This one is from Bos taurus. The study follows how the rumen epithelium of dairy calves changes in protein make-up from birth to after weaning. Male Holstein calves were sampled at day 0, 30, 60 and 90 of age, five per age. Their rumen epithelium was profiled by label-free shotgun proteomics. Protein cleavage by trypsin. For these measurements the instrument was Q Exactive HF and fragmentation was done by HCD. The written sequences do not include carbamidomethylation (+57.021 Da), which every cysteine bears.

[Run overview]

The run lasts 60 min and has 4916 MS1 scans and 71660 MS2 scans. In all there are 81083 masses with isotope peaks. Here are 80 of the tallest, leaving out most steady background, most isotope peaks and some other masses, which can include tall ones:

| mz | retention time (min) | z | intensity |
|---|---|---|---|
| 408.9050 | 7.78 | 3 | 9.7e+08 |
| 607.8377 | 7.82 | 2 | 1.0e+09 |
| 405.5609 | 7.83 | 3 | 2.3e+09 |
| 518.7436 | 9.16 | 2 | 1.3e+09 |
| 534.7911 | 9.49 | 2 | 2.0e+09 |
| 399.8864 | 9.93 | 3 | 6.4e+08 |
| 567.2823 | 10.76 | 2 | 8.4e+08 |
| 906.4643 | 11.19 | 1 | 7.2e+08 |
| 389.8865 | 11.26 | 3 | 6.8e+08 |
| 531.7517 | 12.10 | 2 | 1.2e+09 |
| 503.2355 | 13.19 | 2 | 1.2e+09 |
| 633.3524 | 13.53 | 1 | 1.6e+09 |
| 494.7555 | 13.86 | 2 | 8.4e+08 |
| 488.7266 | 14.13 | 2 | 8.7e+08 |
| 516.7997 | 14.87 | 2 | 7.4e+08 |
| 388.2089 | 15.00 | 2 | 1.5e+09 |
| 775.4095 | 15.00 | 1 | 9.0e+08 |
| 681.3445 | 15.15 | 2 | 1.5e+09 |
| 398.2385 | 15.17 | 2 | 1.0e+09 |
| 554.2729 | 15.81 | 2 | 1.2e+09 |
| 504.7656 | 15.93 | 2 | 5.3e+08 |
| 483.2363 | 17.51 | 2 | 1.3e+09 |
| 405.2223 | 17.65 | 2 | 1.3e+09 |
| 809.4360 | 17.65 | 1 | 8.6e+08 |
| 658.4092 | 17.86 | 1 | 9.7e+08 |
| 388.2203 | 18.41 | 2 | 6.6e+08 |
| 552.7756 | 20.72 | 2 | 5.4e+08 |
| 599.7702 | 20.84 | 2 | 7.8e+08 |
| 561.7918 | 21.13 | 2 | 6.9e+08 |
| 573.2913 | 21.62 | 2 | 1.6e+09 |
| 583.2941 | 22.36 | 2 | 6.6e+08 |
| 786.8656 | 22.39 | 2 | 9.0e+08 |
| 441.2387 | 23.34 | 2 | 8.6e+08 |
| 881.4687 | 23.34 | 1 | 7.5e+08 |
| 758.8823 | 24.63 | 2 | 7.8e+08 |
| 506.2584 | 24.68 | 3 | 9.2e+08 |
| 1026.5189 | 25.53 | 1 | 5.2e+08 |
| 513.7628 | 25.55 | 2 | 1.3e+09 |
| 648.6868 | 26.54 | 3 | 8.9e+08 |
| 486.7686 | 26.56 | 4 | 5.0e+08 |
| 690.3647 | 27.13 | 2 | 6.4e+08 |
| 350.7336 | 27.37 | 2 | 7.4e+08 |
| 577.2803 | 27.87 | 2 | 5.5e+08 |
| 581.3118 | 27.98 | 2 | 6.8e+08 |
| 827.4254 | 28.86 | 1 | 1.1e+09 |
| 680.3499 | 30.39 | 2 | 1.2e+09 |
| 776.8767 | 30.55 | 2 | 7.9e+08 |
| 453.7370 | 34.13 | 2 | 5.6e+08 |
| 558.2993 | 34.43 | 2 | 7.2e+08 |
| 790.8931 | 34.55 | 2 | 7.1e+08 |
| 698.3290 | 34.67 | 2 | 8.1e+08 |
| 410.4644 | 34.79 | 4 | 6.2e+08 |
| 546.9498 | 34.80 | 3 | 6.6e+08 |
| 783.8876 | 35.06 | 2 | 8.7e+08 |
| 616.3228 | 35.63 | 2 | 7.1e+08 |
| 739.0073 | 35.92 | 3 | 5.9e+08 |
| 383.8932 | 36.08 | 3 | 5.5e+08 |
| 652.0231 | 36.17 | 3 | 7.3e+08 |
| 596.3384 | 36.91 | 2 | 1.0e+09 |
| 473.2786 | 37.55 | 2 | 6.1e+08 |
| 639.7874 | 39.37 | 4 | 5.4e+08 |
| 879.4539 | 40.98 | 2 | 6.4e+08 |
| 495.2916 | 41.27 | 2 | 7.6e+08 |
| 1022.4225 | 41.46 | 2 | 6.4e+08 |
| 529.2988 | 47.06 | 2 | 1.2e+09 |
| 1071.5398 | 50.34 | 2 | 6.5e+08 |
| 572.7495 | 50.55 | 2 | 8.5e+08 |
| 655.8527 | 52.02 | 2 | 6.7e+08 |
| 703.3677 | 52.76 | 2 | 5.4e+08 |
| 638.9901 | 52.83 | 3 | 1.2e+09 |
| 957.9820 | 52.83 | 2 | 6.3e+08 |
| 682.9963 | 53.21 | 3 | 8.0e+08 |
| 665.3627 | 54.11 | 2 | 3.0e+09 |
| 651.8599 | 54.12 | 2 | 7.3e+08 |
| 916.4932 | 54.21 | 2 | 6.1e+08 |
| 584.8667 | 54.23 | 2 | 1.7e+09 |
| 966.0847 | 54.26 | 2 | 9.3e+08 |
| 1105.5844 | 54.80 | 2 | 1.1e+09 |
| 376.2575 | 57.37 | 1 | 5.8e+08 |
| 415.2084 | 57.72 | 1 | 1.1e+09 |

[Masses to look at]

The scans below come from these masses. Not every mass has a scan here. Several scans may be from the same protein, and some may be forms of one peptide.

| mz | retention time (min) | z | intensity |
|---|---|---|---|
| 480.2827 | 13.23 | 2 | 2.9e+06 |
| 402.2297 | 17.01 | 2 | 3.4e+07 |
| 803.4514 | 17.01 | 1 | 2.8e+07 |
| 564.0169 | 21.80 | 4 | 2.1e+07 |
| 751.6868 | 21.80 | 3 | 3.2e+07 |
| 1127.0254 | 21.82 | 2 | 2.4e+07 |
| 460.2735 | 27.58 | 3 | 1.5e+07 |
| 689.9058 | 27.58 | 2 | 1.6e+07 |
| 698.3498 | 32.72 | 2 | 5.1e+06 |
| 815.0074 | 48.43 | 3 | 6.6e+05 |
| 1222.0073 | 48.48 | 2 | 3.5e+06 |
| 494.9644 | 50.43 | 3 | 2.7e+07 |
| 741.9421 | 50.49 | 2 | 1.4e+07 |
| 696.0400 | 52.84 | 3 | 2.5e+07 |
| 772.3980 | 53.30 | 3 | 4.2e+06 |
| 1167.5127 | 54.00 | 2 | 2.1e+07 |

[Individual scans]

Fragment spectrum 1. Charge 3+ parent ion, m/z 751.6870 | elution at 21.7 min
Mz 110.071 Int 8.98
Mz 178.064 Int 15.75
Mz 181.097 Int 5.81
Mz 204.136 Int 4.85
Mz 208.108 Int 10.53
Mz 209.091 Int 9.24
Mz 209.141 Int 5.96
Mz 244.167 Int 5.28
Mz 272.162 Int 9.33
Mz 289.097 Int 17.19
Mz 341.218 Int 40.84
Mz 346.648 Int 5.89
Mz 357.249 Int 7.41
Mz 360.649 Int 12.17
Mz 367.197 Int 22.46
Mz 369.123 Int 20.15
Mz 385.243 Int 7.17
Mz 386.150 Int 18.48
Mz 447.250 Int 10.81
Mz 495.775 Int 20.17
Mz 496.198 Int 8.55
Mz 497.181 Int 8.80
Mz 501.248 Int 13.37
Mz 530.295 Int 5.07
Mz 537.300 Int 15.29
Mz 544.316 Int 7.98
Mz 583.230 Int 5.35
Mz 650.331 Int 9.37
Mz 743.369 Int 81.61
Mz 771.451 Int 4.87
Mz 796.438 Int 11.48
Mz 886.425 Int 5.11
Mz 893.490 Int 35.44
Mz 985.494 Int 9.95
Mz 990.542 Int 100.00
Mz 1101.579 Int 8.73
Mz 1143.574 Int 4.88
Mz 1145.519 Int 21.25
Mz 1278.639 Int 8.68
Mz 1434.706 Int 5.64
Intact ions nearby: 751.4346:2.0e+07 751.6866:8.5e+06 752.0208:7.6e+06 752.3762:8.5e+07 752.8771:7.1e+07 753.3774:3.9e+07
First choice: HVDCAHVYQNEEQVGQAIR [good, 90%]
Source protein: NADP-dependent oxidoreductase domain-containing protein (LOC538060, A0ABI0NIP5)
Interpreted peaks:
m/z 110.071: Imm-H
m/z 209.141: a2
m/z 360.649: b6^2+
m/z 544.316: y5
m/z 583.230: b5
m/z 771.451: y7
m/z 1143.574: y10
m/z 1434.706: y12
Probably co-isolated: QPCQPPPVVCPPK [z=2] - y2 244.167, y3 341.218, b3 386.150, y4 501.248, y7 796.438, y8 893.490, y9 990.542, y11 1278.639

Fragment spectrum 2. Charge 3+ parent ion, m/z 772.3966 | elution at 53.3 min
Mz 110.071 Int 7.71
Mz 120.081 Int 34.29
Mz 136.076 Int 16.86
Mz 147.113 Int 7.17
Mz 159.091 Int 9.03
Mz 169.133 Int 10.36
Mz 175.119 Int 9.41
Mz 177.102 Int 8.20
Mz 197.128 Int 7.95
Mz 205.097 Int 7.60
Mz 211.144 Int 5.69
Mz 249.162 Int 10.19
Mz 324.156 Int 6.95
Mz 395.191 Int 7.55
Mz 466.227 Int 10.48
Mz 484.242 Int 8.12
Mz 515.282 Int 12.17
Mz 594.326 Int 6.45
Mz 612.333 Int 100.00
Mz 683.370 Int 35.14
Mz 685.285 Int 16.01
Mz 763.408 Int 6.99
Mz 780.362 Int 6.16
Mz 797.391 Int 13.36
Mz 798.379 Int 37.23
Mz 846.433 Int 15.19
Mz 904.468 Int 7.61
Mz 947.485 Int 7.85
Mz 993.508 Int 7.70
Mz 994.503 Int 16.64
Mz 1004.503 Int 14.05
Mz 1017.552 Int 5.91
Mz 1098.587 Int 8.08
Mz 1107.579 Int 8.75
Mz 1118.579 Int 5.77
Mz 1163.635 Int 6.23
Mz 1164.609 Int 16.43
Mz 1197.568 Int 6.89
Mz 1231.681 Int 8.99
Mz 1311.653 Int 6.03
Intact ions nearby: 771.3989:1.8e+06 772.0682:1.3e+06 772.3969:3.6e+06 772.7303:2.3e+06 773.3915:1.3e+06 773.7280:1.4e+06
First choice: LN[Deamidated]DGHFIPVLGFGTYAPPEAAK [good, 95%]
Source protein: NADP-dependent oxidoreductase domain-containing protein (LOC538060, A0ABI0NIP5)
Interpreted peaks:
m/z 110.071: Imm-H
m/z 120.081: Imm-F
m/z 136.076: Imm-Y
m/z 147.113: y1
m/z 169.133: int(PV-28)
m/z 177.102: int(GF-28)
m/z 197.128: int(PV)
m/z 205.097: int(GF)
m/z 211.144: int(IP)
m/z 324.156: int(PPE)
m/z 395.191: int(APPE)
m/z 466.227: int(PPEAA)
m/z 515.282: y5
m/z 594.326: y6-18
m/z 612.333: y6
m/z 683.370: y7
m/z 685.285: b6
m/z 780.362: b7-18
m/z 798.379: b7
m/z 846.433: y8
m/z 947.485: y9
m/z 994.503: b9
m/z 1004.503: y10
m/z 1107.579: b10
m/z 1164.609: b11
m/z 1311.653: b12

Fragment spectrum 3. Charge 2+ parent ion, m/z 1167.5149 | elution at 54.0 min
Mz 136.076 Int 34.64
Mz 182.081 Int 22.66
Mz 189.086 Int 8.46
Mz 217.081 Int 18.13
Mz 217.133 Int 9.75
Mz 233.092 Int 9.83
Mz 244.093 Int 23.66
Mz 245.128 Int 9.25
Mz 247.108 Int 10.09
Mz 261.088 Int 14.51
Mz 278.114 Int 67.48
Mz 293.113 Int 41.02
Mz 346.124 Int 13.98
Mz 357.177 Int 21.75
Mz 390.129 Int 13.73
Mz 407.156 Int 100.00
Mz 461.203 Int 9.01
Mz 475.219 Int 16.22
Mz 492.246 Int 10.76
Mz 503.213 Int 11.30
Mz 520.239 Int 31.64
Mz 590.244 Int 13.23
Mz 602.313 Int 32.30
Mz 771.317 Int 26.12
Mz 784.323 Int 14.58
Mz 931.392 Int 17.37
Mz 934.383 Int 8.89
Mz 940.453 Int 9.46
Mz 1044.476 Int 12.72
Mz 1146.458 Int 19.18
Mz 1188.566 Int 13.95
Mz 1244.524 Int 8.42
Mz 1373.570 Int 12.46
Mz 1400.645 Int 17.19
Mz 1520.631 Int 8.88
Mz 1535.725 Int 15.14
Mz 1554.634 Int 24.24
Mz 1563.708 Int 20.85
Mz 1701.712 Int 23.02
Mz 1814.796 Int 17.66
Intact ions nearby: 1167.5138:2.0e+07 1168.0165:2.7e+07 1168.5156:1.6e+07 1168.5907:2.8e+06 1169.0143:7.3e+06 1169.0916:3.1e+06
First choice: YNEILFGVDHPDYPFSEEY [firm, 99%]
Source protein: a variant or close relative of NADP-dependent oxidoreductase domain-containing protein (LOC538060, A0ABI0NIP5)
Interpreted peaks:
m/z 136.076: Imm-Y
m/z 182.081: y1
m/z 189.086: int(SE-28)
m/z 217.081: int(SE)
m/z 217.133: int(PF-28)
m/z 244.093: int(NE)
m/z 245.128: int(PF)
m/z 261.088: b2-17
m/z 278.114: b2
m/z 293.113: y2-18
m/z 346.124: int(SEE)
m/z 357.177: int(NEI)
m/z 390.129: b3-17
m/z 407.156: b3
m/z 461.203: int(PFSE)
m/z 492.246: a4
m/z 503.213: b4-17
m/z 520.239: b4
m/z 590.244: int(PFSEE)
m/z 771.317: y6
m/z 934.383: y7
m/z 1146.458: y9
m/z 1188.566: b10
m/z 1400.645: b12
m/z 1554.634: y13
m/z 1563.708: b13
m/z 1701.712: y14
m/z 1814.796: y15

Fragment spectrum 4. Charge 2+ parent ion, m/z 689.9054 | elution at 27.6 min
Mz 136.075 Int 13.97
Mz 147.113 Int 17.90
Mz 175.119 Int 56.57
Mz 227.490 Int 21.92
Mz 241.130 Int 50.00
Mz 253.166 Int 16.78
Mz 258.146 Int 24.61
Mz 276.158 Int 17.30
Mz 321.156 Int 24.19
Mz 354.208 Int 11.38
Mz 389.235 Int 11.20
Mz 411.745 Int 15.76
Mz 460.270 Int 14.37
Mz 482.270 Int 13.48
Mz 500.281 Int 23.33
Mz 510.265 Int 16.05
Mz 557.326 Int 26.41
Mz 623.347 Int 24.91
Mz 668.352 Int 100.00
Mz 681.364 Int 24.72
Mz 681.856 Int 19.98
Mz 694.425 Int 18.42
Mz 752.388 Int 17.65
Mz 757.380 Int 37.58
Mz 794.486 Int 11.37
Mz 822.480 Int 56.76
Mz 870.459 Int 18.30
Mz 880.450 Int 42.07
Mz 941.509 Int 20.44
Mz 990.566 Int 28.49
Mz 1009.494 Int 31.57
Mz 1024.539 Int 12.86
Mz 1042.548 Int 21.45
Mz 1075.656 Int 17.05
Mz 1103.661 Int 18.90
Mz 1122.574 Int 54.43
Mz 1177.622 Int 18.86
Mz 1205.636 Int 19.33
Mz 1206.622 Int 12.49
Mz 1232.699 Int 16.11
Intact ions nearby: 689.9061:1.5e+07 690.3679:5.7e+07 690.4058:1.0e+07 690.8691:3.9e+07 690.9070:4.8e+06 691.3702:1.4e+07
First choice: LRPDLVQPALEK [firm, 99%]
Source protein: a variant or close relative of NADP-dependent oxidoreductase domain-containing protein (LOC538060, A0ABI0NIP5)
Interpreted peaks:
m/z 147.113: y1
m/z 253.166: b2-17
m/z 258.146: y2-18
m/z 276.158: y2
m/z 389.235: y3
m/z 411.745: b7^2+
m/z 460.270: y4
m/z 482.270: b4
m/z 557.326: y5
m/z 668.352: y6-17
m/z 694.425: b6
m/z 794.486: a7
m/z 822.480: b7
m/z 990.566: b9
m/z 1075.656: a10
m/z 1103.661: b10
m/z 1232.699: b11

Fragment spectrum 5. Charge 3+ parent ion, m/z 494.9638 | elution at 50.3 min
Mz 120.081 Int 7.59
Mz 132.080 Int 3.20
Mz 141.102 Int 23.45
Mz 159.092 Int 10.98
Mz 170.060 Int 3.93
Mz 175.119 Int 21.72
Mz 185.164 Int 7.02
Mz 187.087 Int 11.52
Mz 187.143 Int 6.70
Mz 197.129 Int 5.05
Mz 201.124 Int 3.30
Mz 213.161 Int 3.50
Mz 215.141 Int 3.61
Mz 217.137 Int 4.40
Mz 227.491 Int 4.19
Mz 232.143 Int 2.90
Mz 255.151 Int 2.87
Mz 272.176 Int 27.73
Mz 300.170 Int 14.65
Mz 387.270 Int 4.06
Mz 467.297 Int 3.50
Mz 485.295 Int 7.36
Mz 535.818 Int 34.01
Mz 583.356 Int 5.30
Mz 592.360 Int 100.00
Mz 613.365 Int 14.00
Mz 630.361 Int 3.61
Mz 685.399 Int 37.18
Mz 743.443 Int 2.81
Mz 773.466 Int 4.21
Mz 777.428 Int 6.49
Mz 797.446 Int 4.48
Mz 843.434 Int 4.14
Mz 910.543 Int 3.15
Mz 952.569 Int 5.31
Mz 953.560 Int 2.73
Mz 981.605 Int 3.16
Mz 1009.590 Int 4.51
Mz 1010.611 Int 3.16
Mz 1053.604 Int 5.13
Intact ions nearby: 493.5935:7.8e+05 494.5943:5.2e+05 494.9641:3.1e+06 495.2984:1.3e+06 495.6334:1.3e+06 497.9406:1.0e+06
First choice: LWLTSLRPELVR [firm, 99%]
Source protein: NADP-dependent oxidoreductase domain-containing protein (LOC538060, A0ABI0NIP5)
Interpreted peaks:
m/z 159.092: Imm-W
m/z 175.119: y1
m/z 185.164: int(LV-28)
m/z 201.124: int(SL)
m/z 213.161: int(LV)
m/z 272.176: a2
m/z 300.170: b2
m/z 387.270: y3
m/z 485.295: y8^2+
m/z 535.818: y9^2+
m/z 583.356: y10-18^2+
m/z 592.360: y10^2+
m/z 613.365: y5
m/z 685.399: y11^2+
m/z 1053.604: y9-17

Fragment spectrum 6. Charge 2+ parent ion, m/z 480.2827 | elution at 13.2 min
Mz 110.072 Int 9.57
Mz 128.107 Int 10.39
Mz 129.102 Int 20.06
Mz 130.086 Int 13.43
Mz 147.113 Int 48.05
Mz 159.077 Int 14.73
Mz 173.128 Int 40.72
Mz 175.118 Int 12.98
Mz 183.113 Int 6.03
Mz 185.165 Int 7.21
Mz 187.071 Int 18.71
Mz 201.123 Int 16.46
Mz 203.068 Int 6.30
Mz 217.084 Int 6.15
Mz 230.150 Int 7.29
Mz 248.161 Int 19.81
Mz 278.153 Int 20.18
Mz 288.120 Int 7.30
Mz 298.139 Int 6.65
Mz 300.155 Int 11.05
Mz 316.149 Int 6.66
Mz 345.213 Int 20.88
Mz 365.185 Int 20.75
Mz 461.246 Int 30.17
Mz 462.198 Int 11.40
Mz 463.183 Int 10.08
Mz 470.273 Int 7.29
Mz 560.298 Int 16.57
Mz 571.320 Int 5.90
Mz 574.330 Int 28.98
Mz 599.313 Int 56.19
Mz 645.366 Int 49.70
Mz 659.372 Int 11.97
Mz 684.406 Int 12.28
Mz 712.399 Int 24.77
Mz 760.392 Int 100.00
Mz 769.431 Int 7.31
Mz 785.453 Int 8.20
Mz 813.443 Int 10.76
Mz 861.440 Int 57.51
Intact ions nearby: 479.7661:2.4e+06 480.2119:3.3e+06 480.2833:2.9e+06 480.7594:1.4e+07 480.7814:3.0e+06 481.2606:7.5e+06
First choice: REALEITK [firm, 98%]
Source protein: NADP-dependent oxidoreductase domain-containing protein (LOC538060, A0ABI0NIP5)
Interpreted peaks:
m/z 129.102: y1-18
m/z 130.086: y1-17
m/z 147.113: y1
m/z 230.150: y2-18
m/z 248.161: y2
m/z 470.273: b4
m/z 571.320: a5
m/z 599.313: b5
m/z 684.406: a6
m/z 712.399: b6
m/z 785.453: a7
m/z 813.443: b7
Probably co-isolated: VTDALNATR [z=2] - y1 175.118, b2 201.123, b3 316.149, y4 461.246, y5 574.330, y6 645.366, y7 760.392, y8 861.440

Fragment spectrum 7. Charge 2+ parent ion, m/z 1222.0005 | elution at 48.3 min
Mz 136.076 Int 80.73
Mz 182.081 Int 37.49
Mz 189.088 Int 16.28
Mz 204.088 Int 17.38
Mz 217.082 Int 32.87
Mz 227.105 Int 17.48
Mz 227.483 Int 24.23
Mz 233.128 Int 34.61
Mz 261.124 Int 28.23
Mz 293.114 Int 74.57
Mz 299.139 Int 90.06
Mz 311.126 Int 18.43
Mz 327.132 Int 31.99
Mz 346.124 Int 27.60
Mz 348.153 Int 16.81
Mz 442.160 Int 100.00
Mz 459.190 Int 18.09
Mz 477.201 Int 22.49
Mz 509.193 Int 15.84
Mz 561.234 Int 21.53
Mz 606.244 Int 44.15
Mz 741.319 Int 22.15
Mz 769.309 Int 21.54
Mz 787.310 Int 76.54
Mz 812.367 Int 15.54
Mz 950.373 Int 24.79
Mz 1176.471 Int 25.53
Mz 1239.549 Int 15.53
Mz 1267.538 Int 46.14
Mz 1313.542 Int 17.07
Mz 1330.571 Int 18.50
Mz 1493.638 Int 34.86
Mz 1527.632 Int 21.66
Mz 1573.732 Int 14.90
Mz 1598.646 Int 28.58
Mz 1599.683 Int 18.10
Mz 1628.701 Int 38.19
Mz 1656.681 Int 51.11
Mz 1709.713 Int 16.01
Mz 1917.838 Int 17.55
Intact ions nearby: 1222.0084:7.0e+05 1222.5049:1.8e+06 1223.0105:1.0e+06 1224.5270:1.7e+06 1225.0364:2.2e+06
First choice: YYDFQQAVDHPEYPYSEEY [firm, 99%]
Source protein: a variant or close relative of NADP-dependent oxidoreductase domain-containing protein (LOC538060, A0ABI0NIP5)
Interpreted peaks:
m/z 136.076: Imm-Y
m/z 182.081: y1
m/z 189.088: int(SE-28)
m/z 217.082: int(SE)
m/z 233.128: int(YP-28)
m/z 261.124: int(YP)
m/z 293.114: y2-18
m/z 299.139: a2
m/z 311.126: y2
m/z 327.132: b2
m/z 346.124: int(SEE)
m/z 348.153: int(PYS)
m/z 442.160: b3
m/z 477.201: int(PYSE)
m/z 509.193: y4-18
m/z 606.244: int(PYSEE)
m/z 769.309: y6-18
m/z 787.310: y6
m/z 950.373: y7
m/z 1176.471: y9
m/z 1239.549: a10
m/z 1267.538: b10
m/z 1313.542: y10
m/z 1493.638: b12
m/z 1527.632: y12
m/z 1598.646: y13
m/z 1628.701: a13
m/z 1656.681: b13
m/z 1709.713: y14-17

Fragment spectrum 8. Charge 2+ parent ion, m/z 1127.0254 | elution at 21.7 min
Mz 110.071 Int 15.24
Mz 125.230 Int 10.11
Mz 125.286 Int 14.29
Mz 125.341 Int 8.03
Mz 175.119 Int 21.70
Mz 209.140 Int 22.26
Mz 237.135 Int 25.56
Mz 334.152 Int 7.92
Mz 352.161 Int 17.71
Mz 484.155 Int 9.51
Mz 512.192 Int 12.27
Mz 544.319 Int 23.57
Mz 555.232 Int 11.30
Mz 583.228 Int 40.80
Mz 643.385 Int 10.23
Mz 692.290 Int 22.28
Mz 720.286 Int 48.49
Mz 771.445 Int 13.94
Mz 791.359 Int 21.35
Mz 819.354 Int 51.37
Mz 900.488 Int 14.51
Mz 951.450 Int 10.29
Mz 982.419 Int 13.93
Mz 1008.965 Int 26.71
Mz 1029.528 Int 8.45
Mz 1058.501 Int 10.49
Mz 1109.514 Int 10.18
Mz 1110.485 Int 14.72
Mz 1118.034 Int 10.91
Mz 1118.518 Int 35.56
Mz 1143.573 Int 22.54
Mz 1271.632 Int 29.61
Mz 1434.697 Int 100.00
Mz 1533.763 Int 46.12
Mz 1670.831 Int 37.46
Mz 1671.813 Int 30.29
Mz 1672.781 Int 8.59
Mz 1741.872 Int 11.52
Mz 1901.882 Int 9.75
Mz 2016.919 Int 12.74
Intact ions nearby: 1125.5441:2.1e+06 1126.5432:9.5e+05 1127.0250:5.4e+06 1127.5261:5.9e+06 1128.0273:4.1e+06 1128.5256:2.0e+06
Same neutral mass as scan 1, in a different charge state and at about the same time. The peaks in common include scan 1's b5, y5, y7, y10 and y12.
First choice: HVDCAHVYQNEEQVGQAIR [firm, 99%]
Source protein: NADP-dependent oxidoreductase domain-containing protein (LOC538060, A0ABI0NIP5)
Interpreted peaks:
m/z 110.071: Imm-H
m/z 175.119: y1
m/z 209.140: a2
m/z 237.135: b2
m/z 334.152: b3-18
m/z 352.161: b3
m/z 512.192: b4
m/z 544.319: y5
m/z 555.232: a5
m/z 583.228: b5
m/z 643.385: y6
m/z 692.290: a6
m/z 720.286: b6
m/z 771.445: y7
m/z 791.359: a7
m/z 819.354: b7
m/z 900.488: y8
m/z 951.450: y16^2+
m/z 982.419: b8
m/z 1008.965: y17^2+
m/z 1029.528: y9
m/z 1058.501: y18^2+
m/z 1110.485: b9
m/z 1118.518: precursor-17^2+
m/z 1143.573: y10
m/z 1271.632: y11
m/z 1434.697: y12
m/z 1533.763: y13
m/z 1670.831: y14
m/z 1741.872: y15
m/z 1901.882: y16
m/z 2016.919: y17

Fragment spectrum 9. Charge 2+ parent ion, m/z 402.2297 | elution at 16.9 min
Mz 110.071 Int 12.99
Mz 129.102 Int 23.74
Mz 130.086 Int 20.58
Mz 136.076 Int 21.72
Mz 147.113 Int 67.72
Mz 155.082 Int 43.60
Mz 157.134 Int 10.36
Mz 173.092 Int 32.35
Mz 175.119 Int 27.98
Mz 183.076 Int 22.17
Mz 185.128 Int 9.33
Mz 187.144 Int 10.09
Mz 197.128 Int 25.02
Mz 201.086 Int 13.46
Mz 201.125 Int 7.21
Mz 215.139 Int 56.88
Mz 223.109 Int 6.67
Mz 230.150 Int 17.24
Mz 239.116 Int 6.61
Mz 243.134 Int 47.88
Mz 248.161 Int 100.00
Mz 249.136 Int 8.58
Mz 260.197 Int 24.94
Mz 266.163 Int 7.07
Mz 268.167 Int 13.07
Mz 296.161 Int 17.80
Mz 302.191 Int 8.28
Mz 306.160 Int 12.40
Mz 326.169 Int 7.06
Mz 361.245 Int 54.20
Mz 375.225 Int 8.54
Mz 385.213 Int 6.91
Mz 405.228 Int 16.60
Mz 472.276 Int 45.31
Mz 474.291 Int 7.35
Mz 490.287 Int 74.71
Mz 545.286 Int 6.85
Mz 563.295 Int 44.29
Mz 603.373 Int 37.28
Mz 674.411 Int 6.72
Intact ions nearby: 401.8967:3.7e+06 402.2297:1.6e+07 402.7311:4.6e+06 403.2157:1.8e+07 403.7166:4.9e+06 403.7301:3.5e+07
First choice: EALEITK [firm, 99%]
Source protein: NADP-dependent oxidoreductase domain-containing protein (LOC538060, A0ABI0NIP5)
Interpreted peaks:
m/z 129.102: y1-18
m/z 130.086: y1-17
m/z 147.113: y1
m/z 157.134: int(AL-28)
m/z 173.092: a2
m/z 183.076: b2-18
m/z 185.128: int(AL)
m/z 187.144: int(IT-28)
m/z 197.128: int(IT-18)
m/z 201.086: b2
m/z 215.139: int(IT)
m/z 230.150: y2-18
m/z 243.134: int(LE)
m/z 248.161: y2
m/z 296.161: b3-18
m/z 302.191: y5^2+
m/z 361.245: y3
m/z 472.276: y4-18
m/z 490.287: y4
m/z 603.373: y5
m/z 674.411: y6

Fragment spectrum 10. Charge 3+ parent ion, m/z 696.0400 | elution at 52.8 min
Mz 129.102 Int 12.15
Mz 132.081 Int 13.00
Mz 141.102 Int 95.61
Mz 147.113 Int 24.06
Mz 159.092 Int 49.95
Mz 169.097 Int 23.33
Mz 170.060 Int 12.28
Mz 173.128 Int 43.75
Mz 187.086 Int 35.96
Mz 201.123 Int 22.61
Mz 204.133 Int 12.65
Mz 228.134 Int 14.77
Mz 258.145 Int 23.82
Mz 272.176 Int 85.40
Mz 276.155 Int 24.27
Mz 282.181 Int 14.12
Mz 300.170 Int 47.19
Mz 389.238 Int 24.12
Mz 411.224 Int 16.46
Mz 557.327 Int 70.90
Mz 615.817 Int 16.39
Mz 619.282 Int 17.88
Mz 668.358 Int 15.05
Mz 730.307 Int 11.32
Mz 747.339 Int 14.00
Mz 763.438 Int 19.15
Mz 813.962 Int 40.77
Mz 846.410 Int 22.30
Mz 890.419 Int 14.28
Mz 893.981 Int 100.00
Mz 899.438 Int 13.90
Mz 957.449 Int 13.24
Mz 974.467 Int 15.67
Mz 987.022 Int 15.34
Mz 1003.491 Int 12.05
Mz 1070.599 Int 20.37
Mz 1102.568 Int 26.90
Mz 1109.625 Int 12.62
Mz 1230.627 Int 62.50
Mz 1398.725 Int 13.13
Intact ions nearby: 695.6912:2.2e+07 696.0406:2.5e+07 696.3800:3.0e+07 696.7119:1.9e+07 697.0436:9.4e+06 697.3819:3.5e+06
Relative to scan 4, the neutral mass is about 707.30 Da heavier. The peaks in common include scan 4's y1, y2, y3 and y5.
First choice: LWCTFLRPDLVQPALEK [firm, 99%]
Source protein: a variant or close relative of NADP-dependent oxidoreductase domain-containing protein (LOC538060, A0ABI0NIP5)
Interpreted peaks:
m/z 129.102: y1-18
m/z 141.102: int(PA-28)
m/z 147.113: y1
m/z 159.092: Imm-W
m/z 169.097: int(PA)
m/z 228.134: int(VQ)
m/z 258.145: y2-18
m/z 272.176: a2
m/z 276.155: y2
m/z 282.181: int(PAL)
m/z 300.170: b2
m/z 389.238: y3
m/z 411.224: int(PALE)
m/z 557.327: y5
m/z 668.358: y6-17
m/z 763.438: y13^2+
m/z 813.962: y14^2+
m/z 893.981: y15^2+
m/z 987.022: y16^2+
m/z 1109.625: y10

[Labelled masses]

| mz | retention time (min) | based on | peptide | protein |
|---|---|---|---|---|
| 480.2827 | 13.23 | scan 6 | REALEITK | NADP-dependent oxidoreductase domain-containing protein (A0ABI0NIP5) |
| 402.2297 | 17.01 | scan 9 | EALEITK | NADP-dependent oxidoreductase domain-containing protein (A0ABI0NIP5) |
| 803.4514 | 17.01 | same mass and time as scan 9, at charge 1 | EALEITK | NADP-dependent oxidoreductase domain-containing protein (A0ABI0NIP5) |
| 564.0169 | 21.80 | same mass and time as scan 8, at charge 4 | HVDCAHVYQNEEQVGQAIR | NADP-dependent oxidoreductase domain-containing protein (A0ABI0NIP5) |
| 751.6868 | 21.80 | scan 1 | HVDCAHVYQNEEQVGQAIR | NADP-dependent oxidoreductase domain-containing protein (A0ABI0NIP5) |
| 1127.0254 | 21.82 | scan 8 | HVDCAHVYQNEEQVGQAIR | NADP-dependent oxidoreductase domain-containing protein (A0ABI0NIP5) |
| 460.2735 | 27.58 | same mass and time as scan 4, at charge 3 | LRPDLVQPALEK | a variant or close relative of NADP-dependent oxidoreductase domain-containing protein (A0ABI0NIP5) |
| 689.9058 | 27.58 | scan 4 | LRPDLVQPALEK | a variant or close relative of NADP-dependent oxidoreductase domain-containing protein (A0ABI0NIP5) |
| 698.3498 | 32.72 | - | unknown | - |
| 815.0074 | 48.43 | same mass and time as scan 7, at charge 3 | YYDFQQAVDHPEYPYSEEY | a variant or close relative of NADP-dependent oxidoreductase domain-containing protein (A0ABI0NIP5) |
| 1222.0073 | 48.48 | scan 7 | YYDFQQAVDHPEYPYSEEY | a variant or close relative of NADP-dependent oxidoreductase domain-containing protein (A0ABI0NIP5) |
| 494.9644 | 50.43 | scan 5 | LWLTSLRPELVR | NADP-dependent oxidoreductase domain-containing protein (A0ABI0NIP5) |
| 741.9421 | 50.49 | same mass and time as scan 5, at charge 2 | LWLTSLRPELVR | NADP-dependent oxidoreductase domain-containing protein (A0ABI0NIP5) |
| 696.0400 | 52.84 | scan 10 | LWCTFLRPDLVQPALEK | a variant or close relative of NADP-dependent oxidoreductase domain-containing protein (A0ABI0NIP5) |
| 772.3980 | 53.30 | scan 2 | LN[Deamidated]DGHFIPVLGFGTYAPPEAAK | NADP-dependent oxidoreductase domain-containing protein (A0ABI0NIP5) |
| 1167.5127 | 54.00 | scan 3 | YNEILFGVDHPDYPFSEEY | a variant or close relative of NADP-dependent oxidoreductase domain-containing protein (A0ABI0NIP5) |

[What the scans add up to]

- Scans 1, 2, 3, 4, 5, 6, 7, 8, 9 and 10: 9 peptides of NADP-dependent oxidoreductase domain-containing protein (LOC538060, A0ABI0NIP5) or of its close relatives.